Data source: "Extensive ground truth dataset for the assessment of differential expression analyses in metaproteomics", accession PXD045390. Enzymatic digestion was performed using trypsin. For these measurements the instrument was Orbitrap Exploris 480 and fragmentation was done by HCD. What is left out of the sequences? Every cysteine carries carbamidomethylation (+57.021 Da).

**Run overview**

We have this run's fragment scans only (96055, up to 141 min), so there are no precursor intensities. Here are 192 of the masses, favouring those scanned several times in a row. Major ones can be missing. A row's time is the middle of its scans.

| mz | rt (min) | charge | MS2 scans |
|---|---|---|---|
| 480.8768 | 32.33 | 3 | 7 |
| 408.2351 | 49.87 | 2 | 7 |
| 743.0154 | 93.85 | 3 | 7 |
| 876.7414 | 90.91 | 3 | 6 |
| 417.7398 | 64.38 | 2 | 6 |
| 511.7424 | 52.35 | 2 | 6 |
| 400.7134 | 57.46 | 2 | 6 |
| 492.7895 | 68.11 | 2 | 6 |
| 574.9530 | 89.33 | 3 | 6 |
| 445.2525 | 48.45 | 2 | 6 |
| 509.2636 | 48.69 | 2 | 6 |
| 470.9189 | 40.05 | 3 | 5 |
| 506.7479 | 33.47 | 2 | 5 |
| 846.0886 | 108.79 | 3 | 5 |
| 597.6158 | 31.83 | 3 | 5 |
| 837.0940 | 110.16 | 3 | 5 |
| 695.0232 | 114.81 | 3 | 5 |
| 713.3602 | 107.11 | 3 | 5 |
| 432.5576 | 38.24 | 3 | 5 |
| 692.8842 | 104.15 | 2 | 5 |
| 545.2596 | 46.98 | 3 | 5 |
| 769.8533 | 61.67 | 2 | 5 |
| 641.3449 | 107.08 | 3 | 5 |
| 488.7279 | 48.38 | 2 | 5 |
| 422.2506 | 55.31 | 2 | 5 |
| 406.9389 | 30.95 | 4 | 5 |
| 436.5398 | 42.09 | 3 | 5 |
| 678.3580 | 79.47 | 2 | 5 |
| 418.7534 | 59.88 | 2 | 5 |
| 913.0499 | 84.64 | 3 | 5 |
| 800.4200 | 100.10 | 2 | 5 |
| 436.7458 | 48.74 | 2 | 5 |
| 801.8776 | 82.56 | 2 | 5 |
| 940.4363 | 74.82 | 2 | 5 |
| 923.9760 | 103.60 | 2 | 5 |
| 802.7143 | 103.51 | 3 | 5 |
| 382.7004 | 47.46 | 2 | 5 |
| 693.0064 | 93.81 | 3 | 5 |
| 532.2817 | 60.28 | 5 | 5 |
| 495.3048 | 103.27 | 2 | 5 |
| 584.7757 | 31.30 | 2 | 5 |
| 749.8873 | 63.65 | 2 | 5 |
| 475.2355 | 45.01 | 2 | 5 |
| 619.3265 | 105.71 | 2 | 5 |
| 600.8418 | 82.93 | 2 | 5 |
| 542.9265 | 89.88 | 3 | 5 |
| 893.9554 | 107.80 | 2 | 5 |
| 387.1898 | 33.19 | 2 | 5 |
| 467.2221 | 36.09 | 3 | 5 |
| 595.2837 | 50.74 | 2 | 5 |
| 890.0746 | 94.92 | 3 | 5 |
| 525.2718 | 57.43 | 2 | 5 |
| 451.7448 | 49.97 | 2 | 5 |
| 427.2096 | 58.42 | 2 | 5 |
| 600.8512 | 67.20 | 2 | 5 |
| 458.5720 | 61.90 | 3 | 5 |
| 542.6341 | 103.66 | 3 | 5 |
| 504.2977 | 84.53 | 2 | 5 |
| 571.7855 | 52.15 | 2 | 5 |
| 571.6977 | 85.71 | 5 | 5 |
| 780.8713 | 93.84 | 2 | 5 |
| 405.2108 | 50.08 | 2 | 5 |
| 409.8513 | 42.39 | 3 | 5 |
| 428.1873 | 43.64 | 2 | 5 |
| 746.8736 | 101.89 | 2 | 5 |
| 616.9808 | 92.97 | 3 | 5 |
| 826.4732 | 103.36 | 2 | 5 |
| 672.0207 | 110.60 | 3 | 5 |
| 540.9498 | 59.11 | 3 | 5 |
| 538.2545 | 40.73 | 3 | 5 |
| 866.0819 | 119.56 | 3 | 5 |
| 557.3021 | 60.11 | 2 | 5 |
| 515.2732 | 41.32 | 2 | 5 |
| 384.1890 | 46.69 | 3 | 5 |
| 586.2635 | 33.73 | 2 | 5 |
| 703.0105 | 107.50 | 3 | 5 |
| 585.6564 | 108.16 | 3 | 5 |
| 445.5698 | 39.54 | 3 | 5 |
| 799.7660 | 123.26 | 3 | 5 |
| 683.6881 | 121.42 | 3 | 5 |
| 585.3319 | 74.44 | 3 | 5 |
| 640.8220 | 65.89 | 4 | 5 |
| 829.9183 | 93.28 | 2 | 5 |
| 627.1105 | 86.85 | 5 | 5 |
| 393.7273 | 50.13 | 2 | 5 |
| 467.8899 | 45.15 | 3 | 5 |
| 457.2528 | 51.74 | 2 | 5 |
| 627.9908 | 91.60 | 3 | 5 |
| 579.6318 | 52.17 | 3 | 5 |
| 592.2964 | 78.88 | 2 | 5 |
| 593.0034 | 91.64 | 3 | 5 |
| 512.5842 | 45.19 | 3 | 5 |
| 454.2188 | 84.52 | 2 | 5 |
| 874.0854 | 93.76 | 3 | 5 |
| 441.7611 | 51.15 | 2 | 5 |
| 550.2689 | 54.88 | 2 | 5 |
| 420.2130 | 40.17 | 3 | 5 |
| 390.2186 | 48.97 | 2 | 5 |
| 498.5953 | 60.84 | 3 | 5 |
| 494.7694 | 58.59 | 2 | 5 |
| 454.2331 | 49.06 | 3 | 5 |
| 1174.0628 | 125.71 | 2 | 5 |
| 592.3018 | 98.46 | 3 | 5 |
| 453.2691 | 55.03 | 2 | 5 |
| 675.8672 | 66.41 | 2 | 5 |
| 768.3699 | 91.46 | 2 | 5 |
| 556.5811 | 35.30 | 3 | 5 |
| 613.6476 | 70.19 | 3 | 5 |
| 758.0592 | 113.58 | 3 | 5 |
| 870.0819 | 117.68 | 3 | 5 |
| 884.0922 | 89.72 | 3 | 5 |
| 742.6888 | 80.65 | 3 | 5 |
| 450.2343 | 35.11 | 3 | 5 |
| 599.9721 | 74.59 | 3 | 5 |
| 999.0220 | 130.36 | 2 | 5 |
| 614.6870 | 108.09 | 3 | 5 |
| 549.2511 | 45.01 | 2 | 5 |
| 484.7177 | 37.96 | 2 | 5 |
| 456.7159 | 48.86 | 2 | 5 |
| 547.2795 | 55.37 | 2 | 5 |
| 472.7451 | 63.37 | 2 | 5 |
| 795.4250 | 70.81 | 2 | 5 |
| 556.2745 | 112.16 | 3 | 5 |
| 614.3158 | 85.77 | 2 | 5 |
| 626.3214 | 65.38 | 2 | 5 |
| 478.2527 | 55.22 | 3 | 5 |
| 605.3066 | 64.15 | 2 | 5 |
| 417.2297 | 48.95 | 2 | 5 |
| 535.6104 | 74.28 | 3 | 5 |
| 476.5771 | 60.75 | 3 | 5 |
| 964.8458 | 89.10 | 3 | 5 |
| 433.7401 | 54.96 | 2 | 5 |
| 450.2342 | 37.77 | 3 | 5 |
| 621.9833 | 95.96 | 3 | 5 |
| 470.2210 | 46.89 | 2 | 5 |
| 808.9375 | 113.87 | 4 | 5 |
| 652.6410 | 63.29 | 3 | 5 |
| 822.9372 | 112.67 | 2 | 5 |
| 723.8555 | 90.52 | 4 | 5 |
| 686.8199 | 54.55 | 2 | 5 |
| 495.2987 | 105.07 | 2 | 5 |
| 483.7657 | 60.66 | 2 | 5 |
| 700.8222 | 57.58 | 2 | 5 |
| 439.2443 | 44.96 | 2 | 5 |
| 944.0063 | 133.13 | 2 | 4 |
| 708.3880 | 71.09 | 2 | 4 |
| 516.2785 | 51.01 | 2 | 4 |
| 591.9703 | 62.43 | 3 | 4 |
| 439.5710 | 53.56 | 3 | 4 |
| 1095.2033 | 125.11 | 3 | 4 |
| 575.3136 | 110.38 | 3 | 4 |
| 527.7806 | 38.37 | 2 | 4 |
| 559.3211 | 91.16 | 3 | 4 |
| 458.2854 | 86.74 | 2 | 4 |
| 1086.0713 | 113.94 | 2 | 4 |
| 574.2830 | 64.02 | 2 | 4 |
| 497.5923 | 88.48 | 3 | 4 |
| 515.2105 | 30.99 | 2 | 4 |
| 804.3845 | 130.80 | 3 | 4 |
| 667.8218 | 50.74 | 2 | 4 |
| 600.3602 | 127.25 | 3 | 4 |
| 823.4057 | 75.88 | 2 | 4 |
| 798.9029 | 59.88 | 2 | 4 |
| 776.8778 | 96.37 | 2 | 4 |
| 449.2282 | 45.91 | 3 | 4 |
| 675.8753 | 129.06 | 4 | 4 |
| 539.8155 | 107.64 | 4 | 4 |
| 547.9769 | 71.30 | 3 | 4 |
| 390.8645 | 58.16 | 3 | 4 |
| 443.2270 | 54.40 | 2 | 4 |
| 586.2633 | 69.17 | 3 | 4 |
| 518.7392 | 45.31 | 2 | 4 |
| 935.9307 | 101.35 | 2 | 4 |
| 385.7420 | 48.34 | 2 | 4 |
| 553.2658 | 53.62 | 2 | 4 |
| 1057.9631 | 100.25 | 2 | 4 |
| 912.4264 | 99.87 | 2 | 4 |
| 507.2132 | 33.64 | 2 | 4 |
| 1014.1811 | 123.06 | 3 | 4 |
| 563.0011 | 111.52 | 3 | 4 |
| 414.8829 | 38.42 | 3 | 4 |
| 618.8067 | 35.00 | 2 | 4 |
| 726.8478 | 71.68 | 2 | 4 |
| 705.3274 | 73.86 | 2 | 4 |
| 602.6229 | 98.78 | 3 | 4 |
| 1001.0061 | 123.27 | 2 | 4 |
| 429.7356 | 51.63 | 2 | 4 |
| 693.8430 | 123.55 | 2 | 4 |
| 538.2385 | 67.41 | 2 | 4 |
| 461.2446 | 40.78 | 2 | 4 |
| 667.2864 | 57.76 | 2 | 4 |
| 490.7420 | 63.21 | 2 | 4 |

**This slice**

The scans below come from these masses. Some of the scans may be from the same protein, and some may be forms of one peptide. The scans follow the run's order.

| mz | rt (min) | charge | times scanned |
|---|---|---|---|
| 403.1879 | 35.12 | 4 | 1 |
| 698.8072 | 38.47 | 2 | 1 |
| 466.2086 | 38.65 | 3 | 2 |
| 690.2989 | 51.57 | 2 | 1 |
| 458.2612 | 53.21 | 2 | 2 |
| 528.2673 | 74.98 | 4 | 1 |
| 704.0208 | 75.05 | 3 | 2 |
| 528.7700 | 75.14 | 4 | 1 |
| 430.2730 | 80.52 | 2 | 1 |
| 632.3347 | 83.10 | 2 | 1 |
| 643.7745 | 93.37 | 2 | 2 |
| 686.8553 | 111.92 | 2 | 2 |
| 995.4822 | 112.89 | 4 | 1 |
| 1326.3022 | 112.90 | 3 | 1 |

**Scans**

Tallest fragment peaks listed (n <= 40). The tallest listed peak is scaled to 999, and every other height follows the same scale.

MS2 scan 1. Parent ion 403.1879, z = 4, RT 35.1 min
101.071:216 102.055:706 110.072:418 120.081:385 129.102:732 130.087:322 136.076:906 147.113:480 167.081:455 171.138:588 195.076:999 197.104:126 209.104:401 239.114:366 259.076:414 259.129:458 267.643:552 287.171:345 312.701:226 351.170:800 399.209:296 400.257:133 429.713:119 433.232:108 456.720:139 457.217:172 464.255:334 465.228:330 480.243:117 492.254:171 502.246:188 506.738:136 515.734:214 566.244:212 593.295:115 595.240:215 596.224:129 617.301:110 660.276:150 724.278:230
Identified fragments:
m/z 147.113: y(1) +K
m/z 480.243: y(4) +DFA
m/z 617.301: y(5) +H
m/z 399.209: b(4)
m/z 129.102: y(1)-H2O
m/z 130.087: y(1)-NH3
m/z 351.170: y(6)-NH3++
m/z 515.734: y(9)-H2O++
m/z 197.104: b(2)-NH3
m/z 101.071: Q immonium
m/z 102.055: E immonium
m/z 110.072: H immonium
m/z 120.081: F immonium
m/z 136.076: Y immonium
Candidate peptides: {"GRQGYESNTHDFAK": "90%"}

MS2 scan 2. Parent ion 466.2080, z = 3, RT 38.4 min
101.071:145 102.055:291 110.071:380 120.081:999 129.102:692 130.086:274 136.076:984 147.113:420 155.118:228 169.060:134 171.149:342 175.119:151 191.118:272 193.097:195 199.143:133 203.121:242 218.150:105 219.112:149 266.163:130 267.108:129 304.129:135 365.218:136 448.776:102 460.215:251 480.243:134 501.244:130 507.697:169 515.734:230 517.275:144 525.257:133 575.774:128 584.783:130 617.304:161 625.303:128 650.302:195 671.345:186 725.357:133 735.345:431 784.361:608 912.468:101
Compared with scan 1, the neutral mass is about 213.12 Da lighter. Recurring here: that scan's y(1), y(4) and y(5).
Identified fragments:
m/z 147.113: y(1) +K
m/z 218.150: y(2) +A
m/z 365.218: y(3) +F
m/z 480.243: y(4) +D
m/z 617.304: y(5) +H
m/z 460.215: y(8)++ +SNT
m/z 129.102: y(1)-H2O
m/z 130.086: y(1)-NH3
m/z 515.734: y(9)-H2O++
m/z 169.060: b(2)-NH3
m/z 507.697: b(9)-H2O++
m/z 101.071: a(1)
m/z 191.118: internal-FA-CO
m/z 219.112: internal-FA
m/z 102.055: E immonium
m/z 110.071: H immonium
m/z 120.081: F immonium
m/z 136.076: Y immonium
Candidate peptides: {"QGYESNTHDFAK": "99%"}

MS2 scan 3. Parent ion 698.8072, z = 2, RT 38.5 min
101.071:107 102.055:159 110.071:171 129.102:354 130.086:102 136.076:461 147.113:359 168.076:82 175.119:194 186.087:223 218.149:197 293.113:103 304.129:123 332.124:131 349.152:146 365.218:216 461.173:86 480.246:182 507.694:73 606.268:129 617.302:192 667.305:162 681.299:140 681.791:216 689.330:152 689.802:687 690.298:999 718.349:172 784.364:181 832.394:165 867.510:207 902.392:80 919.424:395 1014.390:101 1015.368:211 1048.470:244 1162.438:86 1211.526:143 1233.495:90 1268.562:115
The same neutral mass as scan 2, in a different charge state and at about the same time. The peaks in common include that scan's y(1), y(2), y(3), y(4) and y(5).
Identified fragments:
m/z 147.113: y(1) +K
m/z 218.149: y(2) +A
m/z 365.218: y(3) +F
m/z 480.246: y(4) +D
m/z 617.302: y(5) +H
m/z 718.349: y(6) +T
m/z 832.394: y(7) +N
m/z 919.424: y(8) +S
m/z 1048.470: y(9) +E
m/z 1211.526: y(10) +Y
m/z 606.268: y(10)++
m/z 1268.562: y(11) +G
m/z 186.087: b(2) +QG
m/z 349.152: b(3) +Y
m/z 129.102: y(1)-H2O
m/z 130.086: y(1)-NH3
m/z 902.392: y(8)-NH3
m/z 168.076: b(2)-H2O
m/z 332.124: b(3)-NH3
m/z 461.173: b(4)-NH3
m/z 1014.390: b(9)-H2O
m/z 1015.368: b(9)-NH3
m/z 507.694: b(9)-H2O++
m/z 1162.438: b(10)-NH3
m/z 1233.495: b(11)-NH3
m/z 101.071: a(1)
m/z 689.802: precursor-H2O++
m/z 690.298: precursor-NH3++
m/z 293.113: internal-YE
m/z 102.055: E immonium
m/z 110.071: H immonium
m/z 136.076: Y immonium
Candidate peptides: {"QGYESNTHDFAK": "99%"}

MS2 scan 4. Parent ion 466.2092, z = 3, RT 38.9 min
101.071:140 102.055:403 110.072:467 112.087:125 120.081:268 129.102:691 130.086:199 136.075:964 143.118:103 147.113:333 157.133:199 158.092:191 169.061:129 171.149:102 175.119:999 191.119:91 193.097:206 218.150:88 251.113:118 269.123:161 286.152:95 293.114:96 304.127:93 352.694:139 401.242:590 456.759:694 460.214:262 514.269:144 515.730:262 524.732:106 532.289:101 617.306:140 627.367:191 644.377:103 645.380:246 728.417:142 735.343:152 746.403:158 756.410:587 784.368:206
Same precursor as scan 2. Shared peaks include scan 2's y(1), y(2), y(5) and y(8)++.
Identified fragments:
m/z 147.113: y(1) +K
m/z 218.150: y(2) +A
m/z 617.306: y(5) +HDF
m/z 460.214: y(8)++ +SNT
m/z 524.732: y(9)++ +E
m/z 129.102: y(1)-H2O
m/z 130.086: y(1)-NH3
m/z 515.730: y(9)-H2O++
m/z 169.061: b(2)-NH3
m/z 101.071: a(1)
m/z 158.092: a(2)
m/z 102.055: E immonium
m/z 110.072: H immonium
m/z 120.081: F immonium
m/z 136.075: Y immonium
Candidate peptides: {"QGYESNTHDFAK": "90%"}

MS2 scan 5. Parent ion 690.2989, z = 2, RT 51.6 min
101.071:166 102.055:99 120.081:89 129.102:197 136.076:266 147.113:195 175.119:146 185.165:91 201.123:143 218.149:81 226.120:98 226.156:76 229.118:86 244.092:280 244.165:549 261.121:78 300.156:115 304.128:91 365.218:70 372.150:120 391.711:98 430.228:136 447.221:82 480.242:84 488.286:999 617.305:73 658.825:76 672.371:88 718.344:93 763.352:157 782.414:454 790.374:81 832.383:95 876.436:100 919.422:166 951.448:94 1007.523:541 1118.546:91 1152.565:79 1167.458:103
Against scan 3, this peptide measures about 17.02 Da lighter. Shared peaks include that scan's y(1), y(2), y(3), y(4), y(5), y(6), y(7) and y(8).
Identified fragments:
m/z 147.113: y(1) +K
m/z 218.149: y(2) +A
m/z 365.218: y(3) +F
m/z 480.242: y(4) +D
m/z 617.305: y(5) +H
m/z 718.344: y(6) +T
m/z 832.383: y(7) +N
m/z 919.422: y(8) +S
m/z 129.102: y(1)-H2O
m/z 201.123: y(2)-NH3
m/z 304.128: a(3)
m/z 101.071: Q immonium
m/z 102.055: E immonium
m/z 120.081: F immonium
m/z 136.076: Y immonium
Candidate peptides: {"[Gln->pyro-Glu]-QGYESNTHDFAK": "99%"}

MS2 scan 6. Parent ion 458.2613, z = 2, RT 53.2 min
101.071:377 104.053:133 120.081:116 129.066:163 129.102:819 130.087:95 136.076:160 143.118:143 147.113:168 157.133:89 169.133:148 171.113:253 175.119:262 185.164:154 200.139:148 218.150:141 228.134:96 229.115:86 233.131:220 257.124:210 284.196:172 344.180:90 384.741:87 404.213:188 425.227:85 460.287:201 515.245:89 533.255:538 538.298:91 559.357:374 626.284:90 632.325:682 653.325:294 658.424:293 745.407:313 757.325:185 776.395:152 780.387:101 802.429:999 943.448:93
Identified fragments:
m/z 147.113: y(1) +K
m/z 218.150: y(2) +A
m/z 404.213: y(4) +GE
m/z 533.255: y(5) +E
m/z 632.325: y(6) +V
m/z 745.407: y(7) +L
m/z 802.429: y(8) +G
m/z 171.113: b(2) +LG
m/z 284.196: b(3) +L
m/z 129.102: y(1)-H2O
m/z 130.087: y(1)-NH3
m/z 200.139: y(2)-H2O
m/z 515.245: y(5)-H2O
m/z 143.118: a(2)
Candidate peptides: {"LGLVEGEAK": "99%"}
Further peaks fit a co-eluting peptide: GAQVVALTR (2+), giving b(2) 129.066, y(1) 175.119, b(3) 257.124, y(4) 460.287, y(5) 559.357, y(6) 658.424

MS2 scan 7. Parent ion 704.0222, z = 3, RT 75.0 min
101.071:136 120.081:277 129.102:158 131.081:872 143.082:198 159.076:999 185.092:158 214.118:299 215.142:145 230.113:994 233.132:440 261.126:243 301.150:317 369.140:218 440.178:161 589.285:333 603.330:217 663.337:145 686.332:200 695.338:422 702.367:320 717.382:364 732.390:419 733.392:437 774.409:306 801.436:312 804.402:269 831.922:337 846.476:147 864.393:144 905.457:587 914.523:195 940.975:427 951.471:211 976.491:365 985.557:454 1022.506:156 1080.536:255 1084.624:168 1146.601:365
Identified fragments:
m/z 589.285: y(4)
m/z 702.367: y(5) +I
m/z 801.436: y(6) +V
m/z 914.523: y(7) +I
m/z 985.557: y(8) +A
m/z 1084.624: y(9) +V
m/z 717.382: y(12)++ +PDH
m/z 774.409: y(13)++ +N
m/z 831.922: y(14)++ +D
m/z 905.457: y(15)++ +F
m/z 940.975: y(16)++ +A
m/z 976.491: y(17)++ +A
m/z 159.076: b(2) +SA
m/z 230.113: b(3) +A
m/z 301.150: b(4) +A
m/z 131.081: a(2)
m/z 143.082: internal-AA
m/z 214.118: internal-AAA
m/z 120.081: F immonium
Candidate peptides: {"SAAAFDNPDHVAIVIHNYR": "99%"}

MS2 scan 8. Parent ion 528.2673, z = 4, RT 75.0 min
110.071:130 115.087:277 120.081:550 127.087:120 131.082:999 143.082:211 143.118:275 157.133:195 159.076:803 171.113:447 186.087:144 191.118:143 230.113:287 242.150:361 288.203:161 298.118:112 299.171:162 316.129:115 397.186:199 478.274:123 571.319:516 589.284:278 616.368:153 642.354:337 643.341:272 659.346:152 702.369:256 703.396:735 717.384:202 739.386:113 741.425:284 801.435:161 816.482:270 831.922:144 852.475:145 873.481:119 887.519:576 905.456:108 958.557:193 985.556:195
The same neutral mass as scan 7, in a different charge state and at about the same time. The peaks in common include that scan's b(3), y(4), y(5), y(6), y(8), y(12)++, y(14)++ and y(15)++.
Identified fragments:
m/z 589.284: y(4)
m/z 702.369: y(5) +I
m/z 801.435: y(6) +V
m/z 985.556: y(8) +AI
m/z 717.384: y(12)++
m/z 831.922: y(14)++ +DN
m/z 905.456: y(15)++ +F
m/z 159.076: b(2) +SA
m/z 230.113: b(3) +A
m/z 131.082: a(2)
m/z 110.071: H immonium
m/z 120.081: F immonium
Candidate peptides: {"SAAAFDNPDHVAIVIHNYR": "99%"}

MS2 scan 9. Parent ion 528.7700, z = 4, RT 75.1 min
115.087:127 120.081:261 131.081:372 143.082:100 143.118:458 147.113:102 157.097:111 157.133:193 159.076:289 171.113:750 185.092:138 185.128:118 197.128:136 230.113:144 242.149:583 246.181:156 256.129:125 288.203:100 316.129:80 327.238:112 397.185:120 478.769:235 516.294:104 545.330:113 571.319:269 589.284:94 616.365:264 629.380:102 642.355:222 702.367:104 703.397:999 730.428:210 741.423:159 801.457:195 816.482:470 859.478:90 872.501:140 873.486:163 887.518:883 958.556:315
Identified fragments:
m/z 589.284: y(4)
m/z 702.367: y(5) +I
m/z 159.076: b(2) +SA
m/z 230.113: b(3) +A
m/z 131.081: a(2)
m/z 120.081: F immonium
Candidate peptides: {"SAAAFDNPDHVAIVIHNYR as its M+2 isotope": "60%", "something else": "40%"}

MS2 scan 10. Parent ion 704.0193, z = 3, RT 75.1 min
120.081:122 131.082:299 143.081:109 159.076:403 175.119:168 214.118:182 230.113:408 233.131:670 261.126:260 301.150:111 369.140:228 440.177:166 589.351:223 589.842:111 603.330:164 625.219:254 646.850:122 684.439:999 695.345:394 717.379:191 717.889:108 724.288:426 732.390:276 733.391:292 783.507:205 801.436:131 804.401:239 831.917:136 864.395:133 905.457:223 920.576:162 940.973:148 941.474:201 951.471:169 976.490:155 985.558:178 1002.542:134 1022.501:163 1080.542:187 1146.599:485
Same neutral mass as scan 8, in a different charge state and at about the same time. The peaks in common include scan 8's b(2), b(3), y(6), y(8), y(12)++, y(14)++ and y(15)++.
Identified fragments:
m/z 175.119: y(1) +R
m/z 801.436: y(6)
m/z 985.558: y(8) +AI
m/z 717.379: y(12)++
m/z 831.917: y(14)++ +DN
m/z 905.457: y(15)++ +F
m/z 940.973: y(16)++ +A
m/z 976.490: y(17)++ +A
m/z 159.076: b(2) +SA
m/z 230.113: b(3) +A
m/z 301.150: b(4) +A
m/z 131.082: a(2)
m/z 214.118: internal-AAA
m/z 120.081: F immonium
m/z 941.474: y(16)++ 13C
Candidate peptides: {"SAAAFDNPDHVAIVIHNYR": "90%"}
Further peaks fit a co-eluting peptide: QEQAFSNPLAM[Oxidation]R (2+), giving y(5) 603.330, y(7) 804.401, y(8) 951.471, y(9) 1022.501

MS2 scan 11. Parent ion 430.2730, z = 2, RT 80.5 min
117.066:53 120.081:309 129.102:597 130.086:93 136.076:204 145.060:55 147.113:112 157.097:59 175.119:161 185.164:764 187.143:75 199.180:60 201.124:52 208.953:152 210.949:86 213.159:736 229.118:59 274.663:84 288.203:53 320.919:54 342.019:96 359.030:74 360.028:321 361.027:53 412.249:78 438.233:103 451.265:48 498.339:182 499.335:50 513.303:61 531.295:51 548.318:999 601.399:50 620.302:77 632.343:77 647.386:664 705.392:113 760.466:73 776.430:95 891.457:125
Identified fragments:
m/z 175.119: y(1) +R
m/z 288.203: y(2) +L
m/z 451.265: y(3) +Y
m/z 548.318: y(4) +P
m/z 274.663: y(4)++
m/z 647.386: y(5) +V
m/z 760.466: y(6) +I
m/z 213.159: b(2) +VI
m/z 531.295: y(4)-NH3
m/z 185.164: a(2)
m/z 136.076: Y immonium
Candidate peptides: {"VIVPYLR": "99%"}

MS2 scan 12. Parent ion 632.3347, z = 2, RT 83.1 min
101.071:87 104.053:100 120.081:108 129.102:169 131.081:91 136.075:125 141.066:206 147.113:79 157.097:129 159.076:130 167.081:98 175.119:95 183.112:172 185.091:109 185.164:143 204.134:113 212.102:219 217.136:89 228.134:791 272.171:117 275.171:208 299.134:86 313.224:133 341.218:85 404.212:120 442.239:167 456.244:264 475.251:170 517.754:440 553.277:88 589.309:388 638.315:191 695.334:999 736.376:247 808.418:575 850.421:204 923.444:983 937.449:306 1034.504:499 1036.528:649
Identified fragments:
m/z 147.113: y(1) +K
m/z 204.134: y(2) +G
m/z 275.171: y(3) +A
m/z 404.212: y(4) +E
m/z 475.251: y(5) +A
m/z 638.315: y(6) +Y
m/z 695.334: y(7) +G
m/z 808.418: y(8) +I
m/z 923.444: y(9) +D
m/z 1036.528: y(10) +L
m/z 228.134: b(3) +AGV
m/z 341.218: b(4) +L
m/z 456.244: b(5) +D
m/z 129.102: y(1)-H2O
m/z 101.071: a(2)
m/z 313.224: a(4)
m/z 157.097: internal-GV
m/z 136.075: Y immonium
Candidate peptides: {"AGVLDIGYAEAGK": "99%"}

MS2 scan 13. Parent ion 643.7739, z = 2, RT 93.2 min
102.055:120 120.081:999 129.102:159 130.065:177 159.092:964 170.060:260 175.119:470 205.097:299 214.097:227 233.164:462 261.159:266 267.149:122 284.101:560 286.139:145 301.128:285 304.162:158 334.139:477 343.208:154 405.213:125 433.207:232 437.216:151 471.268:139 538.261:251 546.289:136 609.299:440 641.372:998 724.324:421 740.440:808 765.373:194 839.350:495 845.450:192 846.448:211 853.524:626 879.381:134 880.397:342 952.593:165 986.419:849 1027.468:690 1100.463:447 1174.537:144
Identified fragments:
m/z 175.119: y(1) +R
m/z 437.216: y(3) +FD
m/z 538.261: y(4) +T
m/z 609.299: y(5) +A
m/z 724.324: y(6) +D
m/z 839.350: y(7) +D
m/z 986.419: y(8) +F
m/z 1100.463: y(9) +N
m/z 301.128: b(2) +WN
m/z 284.101: b(2)-NH3
m/z 120.081: F immonium
m/z 159.092: W immonium
Candidate peptides: {"WNFDDATFDR": "99%"}
Further peaks fit a co-eluting peptide: FGEVLVGIQPAR (2+), giving b(2) 205.097, b(3) 334.139, y(3) 343.208, b(4) 433.207, y(4) 471.268, b(5) 546.289, y(6) 641.372, y(7) 740.440, y(8) 853.524, y(9) 952.593

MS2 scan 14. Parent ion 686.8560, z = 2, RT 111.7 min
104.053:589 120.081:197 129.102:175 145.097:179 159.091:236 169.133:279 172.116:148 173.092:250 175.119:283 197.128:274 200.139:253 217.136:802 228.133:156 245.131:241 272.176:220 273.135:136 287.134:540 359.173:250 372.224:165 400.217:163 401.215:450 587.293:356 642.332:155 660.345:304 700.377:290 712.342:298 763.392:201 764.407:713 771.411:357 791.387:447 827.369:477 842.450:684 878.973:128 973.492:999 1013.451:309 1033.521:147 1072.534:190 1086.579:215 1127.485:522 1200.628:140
Identified fragments:
m/z 175.119: y(1) +R
m/z 401.215: y(3) +PE
m/z 587.293: y(4) +W
m/z 700.377: y(5) +L
m/z 771.411: y(6) +A
m/z 842.450: y(7) +A
m/z 973.492: y(8) +M
m/z 1086.579: y(9) +I
m/z 1200.628: y(10) +N
m/z 173.092: b(2) +TA
m/z 287.134: b(3) +N
m/z 400.217: b(4) +I
m/z 145.097: a(2)
m/z 372.224: a(4)
m/z 200.139: internal-NI-CO
m/z 228.133: internal-NI
m/z 104.053: M immonium
m/z 159.091: W immonium
Candidate peptides: {"TANIMAALWPER": "99%"}
Further peaks fit a co-eluting peptide: MLNWDTMFASR (2+), giving b(2) 245.131, b(3) 359.173, y(6) 712.342, y(7) 827.369, y(8) 1013.451

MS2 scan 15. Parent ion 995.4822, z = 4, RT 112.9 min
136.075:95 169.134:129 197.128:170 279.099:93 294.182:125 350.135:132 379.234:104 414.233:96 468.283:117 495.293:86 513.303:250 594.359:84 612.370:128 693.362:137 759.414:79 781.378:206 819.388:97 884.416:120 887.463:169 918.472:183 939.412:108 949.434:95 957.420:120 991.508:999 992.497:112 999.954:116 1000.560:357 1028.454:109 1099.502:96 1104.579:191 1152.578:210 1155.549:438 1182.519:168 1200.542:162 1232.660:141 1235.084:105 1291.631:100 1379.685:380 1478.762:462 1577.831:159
Identified fragments:
m/z 693.362: y(7)
m/z 918.472: y(9) +PQ
m/z 1152.578: y(11) +PH
m/z 819.388: y(17)++
m/z 949.434: y(19)++ +ME
m/z 999.954: y(20)++ +T
m/z 1155.549: y(23)++ +PTI
m/z 279.099: b(2) +YD
m/z 350.135: b(3) +A
m/z 957.420: b(8)
m/z 1028.454: b(9) +A
m/z 1099.502: b(10) +A
m/z 1200.542: b(11) +T
m/z 939.412: b(8)-H2O
m/z 1182.519: b(11)-H2O
m/z 468.283: internal-PVISA
m/z 136.075: Y immonium
Candidate peptides: {"YDAYETTLAATPVISAPTITMEGDANGAPHPQPSAYAGK as its M+2 isotope": "90%"}

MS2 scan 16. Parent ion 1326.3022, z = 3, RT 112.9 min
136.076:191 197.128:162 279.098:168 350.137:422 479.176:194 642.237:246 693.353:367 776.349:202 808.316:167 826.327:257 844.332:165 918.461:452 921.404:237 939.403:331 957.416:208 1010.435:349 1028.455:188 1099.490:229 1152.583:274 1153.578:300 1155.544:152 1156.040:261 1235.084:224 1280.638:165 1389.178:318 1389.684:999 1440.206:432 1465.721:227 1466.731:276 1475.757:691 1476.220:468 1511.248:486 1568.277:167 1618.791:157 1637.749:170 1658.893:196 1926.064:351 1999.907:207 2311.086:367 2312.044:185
Identified fragments:
m/z 693.353: y(7)
m/z 918.461: y(9) +PQ
m/z 1152.583: y(11) +PH
m/z 1280.638: y(13) +GA
m/z 1465.721: y(15) +AN
m/z 1637.749: y(17) +GD
m/z 1155.544: y(23)++
m/z 1389.178: y(28)++
m/z 279.098: b(2) +YD
m/z 350.137: b(3) +A
m/z 642.237: b(5) +YE
m/z 844.332: b(7) +TT
m/z 957.416: b(8) +L
m/z 1028.455: b(9) +A
m/z 1099.490: b(10) +A
m/z 826.327: b(7)-H2O
m/z 939.403: b(8)-H2O
m/z 1010.435: b(9)-H2O
m/z 197.128: internal-PV
m/z 479.176: internal-DAYE
m/z 136.076: Y immonium
m/z 1153.578: y(11) 13C
m/z 1156.040: y(23)++ 13C
m/z 1389.684: y(28)++ 13C
m/z 1466.731: y(15) 13C
Candidate peptides: {"YDAYETTLAATPVISAPTITMEGDANGAPHPQPSAYAGK": "90%"}

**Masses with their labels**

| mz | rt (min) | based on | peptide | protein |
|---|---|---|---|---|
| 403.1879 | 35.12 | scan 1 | GRQGYESNTHDFAK | Epoxide hydrolase (Q1MFP5) |
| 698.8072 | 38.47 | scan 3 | QGYESNTHDFAK | Epoxide hydrolase (Q1MFP5) |
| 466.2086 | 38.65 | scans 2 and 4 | QGYESNTHDFAK | Epoxide hydrolase (Q1MFP5) |
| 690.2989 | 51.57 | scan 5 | [Gln->pyro-Glu]-QGYESNTHDFAK | Epoxide hydrolase (Q1MFP5) |
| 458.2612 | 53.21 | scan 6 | LGLVEGEAK | Epoxide hydrolase (Q1MFP5) |
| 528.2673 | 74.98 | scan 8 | SAAAFDNPDHVAIVIHNYR | Epoxide hydrolase (Q1MFP5) |
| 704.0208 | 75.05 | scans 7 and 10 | SAAAFDNPDHVAIVIHNYR | Epoxide hydrolase (Q1MFP5) |
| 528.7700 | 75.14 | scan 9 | SAAAFDNPDHVAIVIHNYR as its M+2 isotope (uncertain) | Epoxide hydrolase (Q1MFP5), if the peptide is right |
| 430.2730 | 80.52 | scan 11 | VIVPYLR | Epoxide hydrolase (Q1MFP5) |
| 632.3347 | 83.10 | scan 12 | AGVLDIGYAEAGK | Epoxide hydrolase (Q1MFP5) |
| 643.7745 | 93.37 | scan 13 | WNFDDATFDR | Epoxide hydrolase (Q1MFP5) |
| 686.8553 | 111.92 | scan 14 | TANIMAALWPER | Epoxide hydrolase (Q1MFP5) |
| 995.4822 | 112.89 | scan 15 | YDAYETTLAATPVISAPTITMEGDANGAPHPQPSAYAGK as its M+2 isotope | Epoxide hydrolase (Q1MFP5) |
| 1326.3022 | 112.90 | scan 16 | YDAYETTLAATPVISAPTITMEGDANGAPHPQPSAYAGK | Epoxide hydrolase (Q1MFP5) |

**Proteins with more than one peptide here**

- Scans 1, 2, 3, 4, 5, 6, 7, 8, 10, 11, 12, 13, 14, 15 and 16: 9 peptides of Epoxide hydrolase (RL2740, Q1MFP5, Rhizobium johnstonii). These scans cover residues 61-73, 106-112, 160-171, 212-225, 235-263 and 266-313 of its 349 residues. Scan 9 may belong here too.